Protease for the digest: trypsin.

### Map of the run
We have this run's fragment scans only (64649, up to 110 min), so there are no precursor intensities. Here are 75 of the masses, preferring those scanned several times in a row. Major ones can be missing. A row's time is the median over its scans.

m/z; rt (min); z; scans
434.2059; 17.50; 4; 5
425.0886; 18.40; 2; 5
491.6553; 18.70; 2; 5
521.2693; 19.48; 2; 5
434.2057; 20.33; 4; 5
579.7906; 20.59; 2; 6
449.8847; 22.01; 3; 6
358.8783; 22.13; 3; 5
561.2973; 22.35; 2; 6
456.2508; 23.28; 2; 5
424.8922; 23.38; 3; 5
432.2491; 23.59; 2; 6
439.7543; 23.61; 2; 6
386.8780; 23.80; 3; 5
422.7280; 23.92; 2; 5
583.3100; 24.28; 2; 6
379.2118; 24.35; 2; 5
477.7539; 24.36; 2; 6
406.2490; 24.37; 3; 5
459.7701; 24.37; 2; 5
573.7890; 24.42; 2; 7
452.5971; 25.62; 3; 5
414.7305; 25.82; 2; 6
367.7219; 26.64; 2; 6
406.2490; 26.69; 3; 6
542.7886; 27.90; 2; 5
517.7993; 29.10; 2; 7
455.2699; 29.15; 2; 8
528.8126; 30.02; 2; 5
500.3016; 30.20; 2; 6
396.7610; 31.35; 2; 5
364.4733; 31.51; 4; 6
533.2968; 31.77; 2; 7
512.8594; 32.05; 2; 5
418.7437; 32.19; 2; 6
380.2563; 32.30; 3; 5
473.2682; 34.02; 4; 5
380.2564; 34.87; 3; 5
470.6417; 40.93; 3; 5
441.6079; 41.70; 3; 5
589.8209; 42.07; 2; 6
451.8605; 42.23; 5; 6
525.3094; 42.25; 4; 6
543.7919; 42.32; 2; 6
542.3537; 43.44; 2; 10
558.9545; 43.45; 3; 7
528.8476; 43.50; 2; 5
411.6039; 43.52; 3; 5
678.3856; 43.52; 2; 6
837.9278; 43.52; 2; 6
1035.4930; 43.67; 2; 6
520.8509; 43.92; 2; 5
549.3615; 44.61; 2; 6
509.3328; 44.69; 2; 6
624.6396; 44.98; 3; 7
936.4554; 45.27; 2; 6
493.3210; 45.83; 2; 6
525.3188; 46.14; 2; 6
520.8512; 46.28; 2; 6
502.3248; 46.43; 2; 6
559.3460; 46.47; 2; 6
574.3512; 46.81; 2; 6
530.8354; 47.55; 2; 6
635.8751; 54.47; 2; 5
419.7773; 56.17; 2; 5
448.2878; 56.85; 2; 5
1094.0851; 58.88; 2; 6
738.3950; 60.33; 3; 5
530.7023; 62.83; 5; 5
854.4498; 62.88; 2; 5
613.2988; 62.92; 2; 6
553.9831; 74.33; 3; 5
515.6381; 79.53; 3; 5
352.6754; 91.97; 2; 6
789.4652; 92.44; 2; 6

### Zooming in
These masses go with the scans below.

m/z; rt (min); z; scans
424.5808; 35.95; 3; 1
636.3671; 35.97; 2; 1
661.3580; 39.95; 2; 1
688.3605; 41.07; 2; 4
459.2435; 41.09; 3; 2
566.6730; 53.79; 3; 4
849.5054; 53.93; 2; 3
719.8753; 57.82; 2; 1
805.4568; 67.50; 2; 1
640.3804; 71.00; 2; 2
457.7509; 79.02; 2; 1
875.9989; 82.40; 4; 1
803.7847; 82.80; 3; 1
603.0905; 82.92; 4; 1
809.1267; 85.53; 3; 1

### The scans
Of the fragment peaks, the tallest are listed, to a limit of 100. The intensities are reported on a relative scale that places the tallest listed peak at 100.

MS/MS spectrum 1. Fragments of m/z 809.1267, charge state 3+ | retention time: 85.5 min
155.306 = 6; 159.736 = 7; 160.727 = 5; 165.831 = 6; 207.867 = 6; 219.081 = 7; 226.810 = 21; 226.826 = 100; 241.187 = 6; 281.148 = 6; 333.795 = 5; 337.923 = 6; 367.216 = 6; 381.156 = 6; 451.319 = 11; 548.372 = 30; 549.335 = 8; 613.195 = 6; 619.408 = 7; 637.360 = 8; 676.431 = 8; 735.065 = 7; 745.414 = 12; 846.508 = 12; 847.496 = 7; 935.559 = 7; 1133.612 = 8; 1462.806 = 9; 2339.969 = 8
Peptide: [+304.2071]-MISPLIEQGVDYVGAPK[+304.2071]
Match probability: 0.90
Fragment annotation: 451.319: y1; 548.372: y2; 549.335: b2; 619.408: y3; 676.431: y4; 846.508: b5

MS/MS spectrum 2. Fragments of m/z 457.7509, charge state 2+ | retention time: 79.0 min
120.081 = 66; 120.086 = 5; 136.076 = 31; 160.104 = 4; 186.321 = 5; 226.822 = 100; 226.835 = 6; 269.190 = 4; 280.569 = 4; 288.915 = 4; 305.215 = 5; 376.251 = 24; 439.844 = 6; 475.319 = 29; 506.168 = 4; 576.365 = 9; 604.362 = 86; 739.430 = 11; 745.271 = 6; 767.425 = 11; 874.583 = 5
Peptide: none found

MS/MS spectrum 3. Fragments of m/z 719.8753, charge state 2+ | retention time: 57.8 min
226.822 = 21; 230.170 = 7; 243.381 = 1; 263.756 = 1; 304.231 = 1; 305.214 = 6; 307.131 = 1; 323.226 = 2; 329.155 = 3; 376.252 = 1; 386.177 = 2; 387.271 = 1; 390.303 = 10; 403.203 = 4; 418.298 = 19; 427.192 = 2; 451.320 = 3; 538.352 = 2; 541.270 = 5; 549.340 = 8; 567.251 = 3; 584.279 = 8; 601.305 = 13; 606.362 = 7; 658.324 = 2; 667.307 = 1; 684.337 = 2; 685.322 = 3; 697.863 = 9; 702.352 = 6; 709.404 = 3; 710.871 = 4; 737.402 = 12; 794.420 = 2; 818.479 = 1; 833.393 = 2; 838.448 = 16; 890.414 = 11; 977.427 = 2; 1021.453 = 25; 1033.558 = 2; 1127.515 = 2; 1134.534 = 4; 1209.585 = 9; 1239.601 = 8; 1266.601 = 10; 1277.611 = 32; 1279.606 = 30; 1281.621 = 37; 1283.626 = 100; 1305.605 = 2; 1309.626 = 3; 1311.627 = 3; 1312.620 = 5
Peptide: [+304.2071]-LMGMTPTGNGR
Match probability: 0.99
Fragment annotation: 305.214: tag ion; 329.155: y3-NH3; 386.177: y4-NH3; 390.303: a1; 403.203: y4; 418.298: b1; 427.192: internal PTGNG; 549.340: b2; 584.279: y6-NH3; 601.305: y6; 606.362: b3; 684.337: y7-H2O; 685.322: y7-NH3; 702.352: y7; 709.404: a4; 710.871: p-H2O 2+; 737.402: b4; 833.393: y8; 838.448: b5; 890.414: y9; 1021.453: y10

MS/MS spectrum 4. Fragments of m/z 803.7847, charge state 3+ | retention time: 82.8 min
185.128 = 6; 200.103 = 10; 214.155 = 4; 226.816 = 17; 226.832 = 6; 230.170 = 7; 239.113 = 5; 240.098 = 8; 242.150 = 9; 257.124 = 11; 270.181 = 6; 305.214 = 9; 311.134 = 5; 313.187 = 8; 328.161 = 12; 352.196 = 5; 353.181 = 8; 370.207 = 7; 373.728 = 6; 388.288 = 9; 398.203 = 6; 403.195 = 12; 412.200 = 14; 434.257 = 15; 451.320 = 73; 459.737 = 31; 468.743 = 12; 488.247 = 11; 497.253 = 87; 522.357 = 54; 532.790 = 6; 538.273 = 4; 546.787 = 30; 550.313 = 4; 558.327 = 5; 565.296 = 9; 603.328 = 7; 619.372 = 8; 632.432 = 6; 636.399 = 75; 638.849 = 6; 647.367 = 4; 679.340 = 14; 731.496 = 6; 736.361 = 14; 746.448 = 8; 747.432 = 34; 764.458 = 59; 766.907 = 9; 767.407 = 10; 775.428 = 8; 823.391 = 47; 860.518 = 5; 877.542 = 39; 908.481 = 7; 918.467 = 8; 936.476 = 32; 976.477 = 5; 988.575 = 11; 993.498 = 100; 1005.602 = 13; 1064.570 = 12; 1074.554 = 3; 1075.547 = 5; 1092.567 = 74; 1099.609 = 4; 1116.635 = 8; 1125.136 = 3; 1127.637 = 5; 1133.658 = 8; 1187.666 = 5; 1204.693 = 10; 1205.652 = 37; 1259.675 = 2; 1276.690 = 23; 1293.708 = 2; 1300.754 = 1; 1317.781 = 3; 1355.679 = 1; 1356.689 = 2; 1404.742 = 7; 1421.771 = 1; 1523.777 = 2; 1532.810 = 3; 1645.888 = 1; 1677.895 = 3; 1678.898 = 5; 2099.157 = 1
Peptide: [+304.2071]-EMNGSLGVLAQQLQNAK[+304.2071]
Match probability: 0.99
Fragment annotation: 185.128: internal LA; 200.103: internal AQ; 214.155: internal QL-CO; 242.150: internal QL; 257.124: internal QQ; 270.181: internal LGV; 305.214: tag ion; 313.187: internal LAQ; 328.161: internal AQQ; 370.207: internal QQL; 434.257: b1; 451.320: y1; 522.357: y2; 565.296: b2; 619.372: y3-NH3; 636.399: y3; 679.340: b3; 736.361: b4; 746.448: y4-H2O; 747.432: y4-NH3; 764.458: y4; 823.391: b5; 860.518: y5-NH3; 877.542: y5; 908.481: a6; 918.467: b6-H2O; 936.476: b6; 976.477: b7-NH3; 988.575: y6-NH3; 993.498: b7; 1005.602: y6; 1064.570: a8; 1074.554: b8-H2O; 1075.547: b8-NH3; 1092.567: b8; 1116.635: y7-NH3; 1133.658: y7; 1187.666: y8-NH3; 1204.693: y8; 1205.652: b9; 1276.690: b10; 1300.754: y9-NH3; 1317.781: y9; 1404.742: b11; 1532.810: b12; 1645.888: b13

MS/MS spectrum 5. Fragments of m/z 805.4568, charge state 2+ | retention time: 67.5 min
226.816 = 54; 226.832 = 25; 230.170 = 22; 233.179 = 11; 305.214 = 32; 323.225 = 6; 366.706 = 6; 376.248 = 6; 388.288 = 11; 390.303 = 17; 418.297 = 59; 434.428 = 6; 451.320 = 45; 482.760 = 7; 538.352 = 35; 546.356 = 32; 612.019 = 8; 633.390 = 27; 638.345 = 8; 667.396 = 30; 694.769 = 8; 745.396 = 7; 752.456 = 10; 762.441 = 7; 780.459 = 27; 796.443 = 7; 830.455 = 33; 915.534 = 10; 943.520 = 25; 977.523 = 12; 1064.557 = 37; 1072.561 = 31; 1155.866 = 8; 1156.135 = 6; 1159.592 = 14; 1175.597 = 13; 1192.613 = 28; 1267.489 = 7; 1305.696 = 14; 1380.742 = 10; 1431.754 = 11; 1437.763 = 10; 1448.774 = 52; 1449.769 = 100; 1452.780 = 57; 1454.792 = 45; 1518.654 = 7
Peptide: [+304.2071]-LQSFYESK[+304.2071]
Match probability: 0.99
Fragment annotation: 305.214: tag ion; 390.303: a1; 418.297: b1; 451.320: y1; 538.352: y2; 546.356: b2; 633.390: b3; 667.396: y3; 752.456: a4; 762.441: b4-H2O; 780.459: b4; 796.443: p-H2O 2+; 830.455: y4; 943.520: b5; 977.523: y5; 1064.557: y6; 1072.561: b6; 1159.592: b7; 1175.597: y7-NH3; 1192.613: y7

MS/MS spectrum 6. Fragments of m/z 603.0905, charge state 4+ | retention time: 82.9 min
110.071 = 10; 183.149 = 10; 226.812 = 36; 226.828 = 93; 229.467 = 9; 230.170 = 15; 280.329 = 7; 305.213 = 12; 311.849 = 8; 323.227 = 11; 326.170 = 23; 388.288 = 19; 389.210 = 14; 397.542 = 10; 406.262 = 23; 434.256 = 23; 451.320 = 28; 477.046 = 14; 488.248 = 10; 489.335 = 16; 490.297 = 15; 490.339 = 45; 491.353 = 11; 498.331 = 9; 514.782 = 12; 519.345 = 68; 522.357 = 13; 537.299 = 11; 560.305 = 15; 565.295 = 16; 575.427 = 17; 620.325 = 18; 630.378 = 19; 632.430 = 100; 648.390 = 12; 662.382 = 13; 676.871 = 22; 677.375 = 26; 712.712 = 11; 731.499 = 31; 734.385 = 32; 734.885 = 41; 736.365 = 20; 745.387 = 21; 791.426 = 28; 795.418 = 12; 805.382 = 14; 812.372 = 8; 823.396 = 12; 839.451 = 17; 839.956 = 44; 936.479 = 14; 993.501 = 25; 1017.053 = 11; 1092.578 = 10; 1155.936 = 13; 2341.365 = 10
The same neutral mass as scan 4, at another charge and at about the same time. Recurring here: that scan's b2, b4, b5, b6, b7, b8, y1 and y2.
Peptide: [+304.2071]-EMNGSLGVLAQQLQNAK[+304.2071]
Match probability: 0.99
Fragment annotation: 305.213: tag ion; 406.262: a1; 434.256: b1; 451.320: y1; 522.357: y2; 537.299: a2; 565.295: b2; 736.365: b4; 805.382: b5-H2O; 823.396: b5; 936.479: b6; 993.501: b7; 1092.578: b8

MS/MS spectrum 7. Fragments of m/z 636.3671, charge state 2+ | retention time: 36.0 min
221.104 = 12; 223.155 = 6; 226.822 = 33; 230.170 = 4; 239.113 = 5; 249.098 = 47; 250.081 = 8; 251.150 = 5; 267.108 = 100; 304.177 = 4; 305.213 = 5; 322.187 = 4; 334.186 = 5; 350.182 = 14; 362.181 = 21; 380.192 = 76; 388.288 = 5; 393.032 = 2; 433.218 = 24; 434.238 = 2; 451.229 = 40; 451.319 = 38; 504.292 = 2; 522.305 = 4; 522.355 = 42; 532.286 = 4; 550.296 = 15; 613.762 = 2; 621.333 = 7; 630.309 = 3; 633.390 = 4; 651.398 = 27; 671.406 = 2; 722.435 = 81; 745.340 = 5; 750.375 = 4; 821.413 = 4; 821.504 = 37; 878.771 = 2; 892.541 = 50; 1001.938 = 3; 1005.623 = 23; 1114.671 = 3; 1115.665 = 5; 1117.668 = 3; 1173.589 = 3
Peptide: EHIAVAEAK[+304.2071]
Match probability: 0.99
Fragment annotation: 223.155: internal HI-CO; 239.113: a2; 249.098: b2-H2O; 251.150: internal HI; 267.108: b2; 305.213: tag ion; 322.187: internal HIA; 362.181: b3-H2O; 380.192: b3; 433.218: b4-H2O; 451.229: b4; 451.319: y1; 522.305: a5; 522.355: y2; 532.286: b5-H2O; 550.296: b5; 621.333: b6; 633.390: y3-H2O; 651.398: y3; 722.435: y4; 750.375: b7; 821.413: b8; 821.504: y5; 892.541: y6; 1005.623: y7

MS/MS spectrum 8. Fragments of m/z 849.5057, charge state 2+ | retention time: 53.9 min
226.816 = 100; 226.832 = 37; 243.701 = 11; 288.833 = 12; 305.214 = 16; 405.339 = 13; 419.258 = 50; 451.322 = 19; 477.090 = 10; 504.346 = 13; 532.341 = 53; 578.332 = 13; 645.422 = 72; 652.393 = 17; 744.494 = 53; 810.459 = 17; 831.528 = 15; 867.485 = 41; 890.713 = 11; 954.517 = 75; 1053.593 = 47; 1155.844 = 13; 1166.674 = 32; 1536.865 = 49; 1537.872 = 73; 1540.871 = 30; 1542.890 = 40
Peptide: [+304.2071]-NIIVSGGTGSGK[+304.2071]
Match probability: 0.99
Fragment annotation: 305.214: tag ion; 419.258: b1; 451.322: y1; 504.346: a2; 532.341: b2; 645.422: b3; 652.393: y4; 744.494: b4; 810.459: y6; 831.528: b5; 867.485: y7; 954.517: y8; 1053.593: y9; 1166.674: y10

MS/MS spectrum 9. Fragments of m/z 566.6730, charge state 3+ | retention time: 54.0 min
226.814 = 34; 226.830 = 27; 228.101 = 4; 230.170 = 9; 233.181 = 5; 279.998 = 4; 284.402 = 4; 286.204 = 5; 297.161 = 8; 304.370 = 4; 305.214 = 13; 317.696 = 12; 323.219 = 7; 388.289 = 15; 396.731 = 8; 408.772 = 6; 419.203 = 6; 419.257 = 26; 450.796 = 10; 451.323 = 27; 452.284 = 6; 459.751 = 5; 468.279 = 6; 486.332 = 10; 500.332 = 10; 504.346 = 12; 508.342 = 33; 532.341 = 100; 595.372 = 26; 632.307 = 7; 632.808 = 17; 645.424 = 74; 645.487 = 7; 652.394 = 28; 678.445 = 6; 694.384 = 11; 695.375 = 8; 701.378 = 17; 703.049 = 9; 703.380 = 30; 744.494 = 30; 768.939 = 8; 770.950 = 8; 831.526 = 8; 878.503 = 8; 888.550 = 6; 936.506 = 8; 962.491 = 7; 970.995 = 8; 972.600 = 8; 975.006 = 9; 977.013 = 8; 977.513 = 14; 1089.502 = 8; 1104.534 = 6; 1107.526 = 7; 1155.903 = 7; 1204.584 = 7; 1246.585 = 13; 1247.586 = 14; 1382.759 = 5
Same neutral mass as scan 8, in a different charge state and at about the same time. The peaks in common include that scan's b1, b2, b3, b4, b5, y1 and y4.
Peptide: [+304.2071]-NIIVSGGTGSGK[+304.2071]
Match probability: 0.99
Fragment annotation: 305.214: tag ion; 317.696: y4-H2O 2+; 396.731: y6-H2O 2+; 419.257: b1; 451.323: y1; 504.346: a2; 508.342: y2; 532.341: b2; 595.372: y3; 645.424: b3; 652.394: y4; 744.494: b4; 831.526: b5; 888.550: b6; 936.506: y8-H2O

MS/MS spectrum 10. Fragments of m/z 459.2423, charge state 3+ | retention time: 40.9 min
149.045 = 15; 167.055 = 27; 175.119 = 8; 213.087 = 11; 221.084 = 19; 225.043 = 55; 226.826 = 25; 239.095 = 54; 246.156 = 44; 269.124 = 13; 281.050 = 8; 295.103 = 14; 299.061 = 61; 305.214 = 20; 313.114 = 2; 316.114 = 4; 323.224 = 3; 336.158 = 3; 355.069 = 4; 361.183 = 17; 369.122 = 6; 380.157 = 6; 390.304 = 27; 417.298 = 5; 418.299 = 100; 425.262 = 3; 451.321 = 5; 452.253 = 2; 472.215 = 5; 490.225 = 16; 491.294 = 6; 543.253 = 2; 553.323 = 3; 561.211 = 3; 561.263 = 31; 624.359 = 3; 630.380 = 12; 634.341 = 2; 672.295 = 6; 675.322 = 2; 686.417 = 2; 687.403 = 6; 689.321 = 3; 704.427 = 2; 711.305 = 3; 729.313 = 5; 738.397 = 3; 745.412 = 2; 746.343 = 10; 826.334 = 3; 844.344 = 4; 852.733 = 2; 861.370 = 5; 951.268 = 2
Peptide: [+304.2071]-IPDGQAEDAR
Match probability: 0.99
Fragment annotation: 175.119: y1; 213.087: internal PD; 246.156: y2; 305.214: tag ion; 316.114: internal AED; 336.158: y6-H2O 2+; 361.183: y3; 390.304: a1; 418.299: b1; 472.215: y4-H2O; 490.225: y4; 543.253: y5-H2O; 561.263: y5; 630.380: b3; 672.295: y6-NH3; 687.403: b4; 689.321: y6; 729.313: y7-NH3; 746.343: y7; 844.344: y8-NH3; 861.370: y8

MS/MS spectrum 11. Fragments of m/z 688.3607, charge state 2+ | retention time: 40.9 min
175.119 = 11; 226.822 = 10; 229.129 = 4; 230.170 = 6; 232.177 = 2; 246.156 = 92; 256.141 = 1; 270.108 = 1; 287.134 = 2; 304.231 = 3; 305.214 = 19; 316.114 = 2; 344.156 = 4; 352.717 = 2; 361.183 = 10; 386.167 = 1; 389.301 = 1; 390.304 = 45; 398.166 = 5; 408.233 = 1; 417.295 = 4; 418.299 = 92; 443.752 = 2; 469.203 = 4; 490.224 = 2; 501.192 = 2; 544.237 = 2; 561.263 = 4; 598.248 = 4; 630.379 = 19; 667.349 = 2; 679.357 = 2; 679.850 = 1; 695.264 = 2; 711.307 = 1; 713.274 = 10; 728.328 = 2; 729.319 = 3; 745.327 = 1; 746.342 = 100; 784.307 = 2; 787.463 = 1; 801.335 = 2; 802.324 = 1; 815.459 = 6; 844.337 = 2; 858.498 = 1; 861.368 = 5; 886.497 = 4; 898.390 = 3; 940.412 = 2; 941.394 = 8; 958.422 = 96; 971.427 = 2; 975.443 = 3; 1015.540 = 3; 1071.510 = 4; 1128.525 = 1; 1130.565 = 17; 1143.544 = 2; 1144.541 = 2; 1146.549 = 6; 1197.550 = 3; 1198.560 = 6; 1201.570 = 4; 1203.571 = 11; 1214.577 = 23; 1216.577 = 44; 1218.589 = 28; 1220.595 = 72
The same neutral mass as scan 10, at another charge and at about the same time. Recurring here: scan 10's b3, y1, y2, y3, y4, y5, y7 and y8.
Peptide: [+304.2071]-IPDGQAEDAR
Match probability: 0.99
Fragment annotation: 175.119: y1; 229.129: y2-NH3; 246.156: y2; 270.108: internal PDG; 305.214: tag ion; 316.114: internal AED; 344.156: y3-NH3; 361.183: y3; 386.167: internal GQAE; 390.304: a1; 398.166: internal PDGQ; 418.299: b1; 469.203: internal PDGQA; 490.224: y4; 544.237: y5-NH3; 561.263: y5; 598.248: internal PDGQAE; 630.379: b3; 679.357: p-H2O 2+; 679.850: p-NH3 2+; 728.328: y7-H2O; 729.319: y7-NH3; 746.342: y7; 787.463: a5; 815.459: b5; 844.337: y8-NH3; 858.498: a6; 861.368: y8; 886.497: b6; 940.412: y9-H2O; 941.394: y9-NH3; 958.422: y9; 1015.540: b7; 1130.565: b8

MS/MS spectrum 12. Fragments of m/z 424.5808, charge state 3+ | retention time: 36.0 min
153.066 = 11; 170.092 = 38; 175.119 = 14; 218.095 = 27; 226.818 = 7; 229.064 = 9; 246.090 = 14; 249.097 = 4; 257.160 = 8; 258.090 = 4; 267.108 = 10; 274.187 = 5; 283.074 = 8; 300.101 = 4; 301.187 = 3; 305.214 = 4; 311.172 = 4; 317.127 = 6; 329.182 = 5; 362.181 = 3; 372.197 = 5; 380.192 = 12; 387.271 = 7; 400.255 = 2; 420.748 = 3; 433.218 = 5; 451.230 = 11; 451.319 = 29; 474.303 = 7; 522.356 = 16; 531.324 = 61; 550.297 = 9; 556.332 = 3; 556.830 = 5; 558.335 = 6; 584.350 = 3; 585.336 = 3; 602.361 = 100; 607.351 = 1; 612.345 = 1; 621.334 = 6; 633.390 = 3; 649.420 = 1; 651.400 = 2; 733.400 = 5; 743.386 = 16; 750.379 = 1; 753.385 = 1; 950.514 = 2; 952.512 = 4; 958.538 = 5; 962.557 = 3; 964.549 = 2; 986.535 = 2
The same neutral mass as scan 7, at another charge and at about the same time. The peaks in common include that scan's b3, b4, b5, b6, b7, y1, y2 and y3.
Peptide: EHIAVAEAK[+304.2071]
Match probability: 0.99
Fragment annotation: 249.097: b2-H2O; 267.108: b2; 305.214: tag ion; 311.172: b6 2+; 362.181: b3-H2O; 380.192: b3; 433.218: b4-H2O; 451.230: b4; 451.319: y1; 522.356: y2; 550.297: b5; 621.334: b6; 633.390: y3-H2O; 651.400: y3; 750.379: b7

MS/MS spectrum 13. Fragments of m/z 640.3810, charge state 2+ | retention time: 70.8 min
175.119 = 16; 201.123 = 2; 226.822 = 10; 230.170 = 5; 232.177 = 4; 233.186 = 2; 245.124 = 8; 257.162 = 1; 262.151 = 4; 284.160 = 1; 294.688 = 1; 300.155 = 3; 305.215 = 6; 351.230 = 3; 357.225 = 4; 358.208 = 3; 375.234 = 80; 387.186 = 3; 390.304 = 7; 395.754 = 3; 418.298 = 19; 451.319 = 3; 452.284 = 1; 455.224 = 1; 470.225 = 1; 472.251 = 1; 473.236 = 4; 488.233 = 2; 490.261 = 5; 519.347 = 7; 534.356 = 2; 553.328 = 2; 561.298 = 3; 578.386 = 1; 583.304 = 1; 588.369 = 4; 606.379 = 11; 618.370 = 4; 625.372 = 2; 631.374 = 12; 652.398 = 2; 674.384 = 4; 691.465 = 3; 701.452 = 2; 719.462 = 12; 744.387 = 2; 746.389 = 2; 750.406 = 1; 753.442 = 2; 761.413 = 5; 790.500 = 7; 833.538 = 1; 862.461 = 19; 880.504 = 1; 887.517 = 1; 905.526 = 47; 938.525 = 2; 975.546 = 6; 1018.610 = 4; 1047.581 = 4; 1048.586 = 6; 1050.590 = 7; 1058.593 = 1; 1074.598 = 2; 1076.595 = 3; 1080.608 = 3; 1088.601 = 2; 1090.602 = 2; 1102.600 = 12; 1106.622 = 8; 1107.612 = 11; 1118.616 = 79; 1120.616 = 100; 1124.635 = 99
Peptide: [+304.2071]-LTSLADLSR
Match probability: 0.99
Fragment annotation: 175.119: y1; 201.123: internal SL; 245.124: y2-NH3; 262.151: y2; 300.155: internal LAD; 305.215: tag ion; 357.225: y3-H2O; 358.208: y3-NH3; 375.234: y3; 387.186: internal SLAD; 390.304: a1; 418.298: b1; 472.251: y4-H2O; 473.236: y4-NH3; 490.261: y4; 519.347: b2; 561.298: y5; 578.386: a3; 588.369: b3-H2O; 606.379: b3; 631.374: p-H2O 2+; 674.384: y6; 691.465: a4; 701.452: b4-H2O; 719.462: b4; 744.387: y7-NH3; 761.413: y7; 790.500: b5; 862.461: y8; 887.517: b6-H2O; 905.526: b6; 1018.610: b7

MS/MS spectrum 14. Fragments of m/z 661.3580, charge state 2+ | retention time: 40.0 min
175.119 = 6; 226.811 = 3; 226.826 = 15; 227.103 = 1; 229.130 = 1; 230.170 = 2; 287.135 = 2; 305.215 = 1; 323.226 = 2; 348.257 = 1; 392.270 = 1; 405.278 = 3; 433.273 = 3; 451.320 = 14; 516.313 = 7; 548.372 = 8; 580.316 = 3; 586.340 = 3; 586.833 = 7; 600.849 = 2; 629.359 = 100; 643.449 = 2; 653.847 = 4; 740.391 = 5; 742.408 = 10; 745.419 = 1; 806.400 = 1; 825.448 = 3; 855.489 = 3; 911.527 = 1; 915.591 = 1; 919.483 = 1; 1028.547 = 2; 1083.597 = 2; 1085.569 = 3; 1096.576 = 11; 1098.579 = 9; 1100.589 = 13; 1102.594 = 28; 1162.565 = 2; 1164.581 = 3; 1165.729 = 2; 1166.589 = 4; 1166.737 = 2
Peptide: [+304.2071]-QM[+15.9949]PEIVER
Match probability: 0.85
Fragment annotation: 175.119: y1; 287.135: y2-NH3; 305.215: tag ion; 405.278: a1; 433.273: b1; 516.313: y4; 629.359: p-CH4SO 2+; 742.408: y6; 806.400: b4; 825.448: y7-CH4SO; 855.489: b5-CH4SO; 919.483: b5; 1083.597: b7-CH4SO

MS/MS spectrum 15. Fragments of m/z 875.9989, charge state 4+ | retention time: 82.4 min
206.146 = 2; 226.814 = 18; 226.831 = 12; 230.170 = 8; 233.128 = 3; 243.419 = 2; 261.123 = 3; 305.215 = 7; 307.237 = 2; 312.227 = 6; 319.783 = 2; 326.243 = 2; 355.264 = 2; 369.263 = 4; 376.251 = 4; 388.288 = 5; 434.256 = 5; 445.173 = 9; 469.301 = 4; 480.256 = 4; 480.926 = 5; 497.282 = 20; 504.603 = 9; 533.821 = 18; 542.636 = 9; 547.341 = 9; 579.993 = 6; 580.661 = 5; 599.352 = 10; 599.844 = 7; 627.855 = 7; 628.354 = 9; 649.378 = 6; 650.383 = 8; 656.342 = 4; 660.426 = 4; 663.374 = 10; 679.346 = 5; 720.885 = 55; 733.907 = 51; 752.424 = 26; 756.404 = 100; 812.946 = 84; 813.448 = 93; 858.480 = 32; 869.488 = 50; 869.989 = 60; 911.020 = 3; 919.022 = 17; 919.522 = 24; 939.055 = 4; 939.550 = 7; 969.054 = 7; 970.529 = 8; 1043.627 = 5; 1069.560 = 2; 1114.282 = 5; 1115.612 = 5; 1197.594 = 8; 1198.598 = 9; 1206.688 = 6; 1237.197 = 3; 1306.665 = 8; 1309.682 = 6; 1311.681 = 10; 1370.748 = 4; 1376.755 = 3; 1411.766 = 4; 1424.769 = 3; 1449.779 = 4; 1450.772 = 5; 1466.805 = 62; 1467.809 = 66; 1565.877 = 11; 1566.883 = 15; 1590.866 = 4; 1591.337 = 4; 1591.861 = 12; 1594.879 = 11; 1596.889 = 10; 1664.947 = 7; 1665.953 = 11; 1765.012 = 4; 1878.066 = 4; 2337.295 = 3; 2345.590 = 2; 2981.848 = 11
Peptide: [+304.2071]-K[+304.2071]AEEMGADAILVVVPYYNK[+304.2071]PPQR
Match probability: 0.99
Fragment annotation: 233.128: internal PY-CO; 261.123: internal PY; 305.215: tag ion; 312.227: internal LVV; 326.243: internal ILV; 369.263: b1 2+; 469.301: b3 2+; 480.256: y4-NH3; 497.282: y4; 533.821: b4 2+; 627.855: b6 2+; 628.354: b6 2+ 13C; 663.374: b7 2+; 720.885: b8 2+; 733.907: y9 2+; 756.404: b9 2+; 812.946: b10 2+; 813.448: b10 2+ 13C; 869.488: b11 2+; 869.989: b11 2+ 13C; 919.022: b12 2+; 919.522: b12 2+ 13C; 939.055: y13 2+; 939.550: y13 2+ 13C; 970.529: internal PYYNK[+304.2071]; 1043.627: y6; 1206.688: y7; 1449.779: y9-NH3; 1450.772: y9-NH3 13C; 1466.805: y9; 1467.809: y9 13C; 1565.877: y10; 1566.883: y10 13C; 1664.947: y11; 1665.953: y11 13C

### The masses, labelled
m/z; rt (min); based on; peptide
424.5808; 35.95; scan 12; EHIAVAEAK[+304.2071]
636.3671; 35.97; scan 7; EHIAVAEAK[+304.2071]
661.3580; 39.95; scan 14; [+304.2071]-QM[+15.9949]PEIVER
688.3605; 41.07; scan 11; [+304.2071]-IPDGQAEDAR
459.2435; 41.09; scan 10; [+304.2071]-IPDGQAEDAR
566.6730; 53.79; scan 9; [+304.2071]-NIIVSGGTGSGK[+304.2071]
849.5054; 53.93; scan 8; [+304.2071]-NIIVSGGTGSGK[+304.2071]
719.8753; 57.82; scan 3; [+304.2071]-LMGMTPTGNGR
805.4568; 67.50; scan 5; [+304.2071]-LQSFYESK[+304.2071]
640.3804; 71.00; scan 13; [+304.2071]-LTSLADLSR
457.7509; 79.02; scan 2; unlabelled
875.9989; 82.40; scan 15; [+304.2071]-K[+304.2071]AEEMGADAILVVVPYYNK[+304.2071]PPQR
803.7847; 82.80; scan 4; [+304.2071]-EMNGSLGVLAQQLQNAK[+304.2071]
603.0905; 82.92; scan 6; [+304.2071]-EMNGSLGVLAQQLQNAK[+304.2071]
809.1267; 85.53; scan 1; [+304.2071]-MISPLIEQGVDYVGAPK[+304.2071]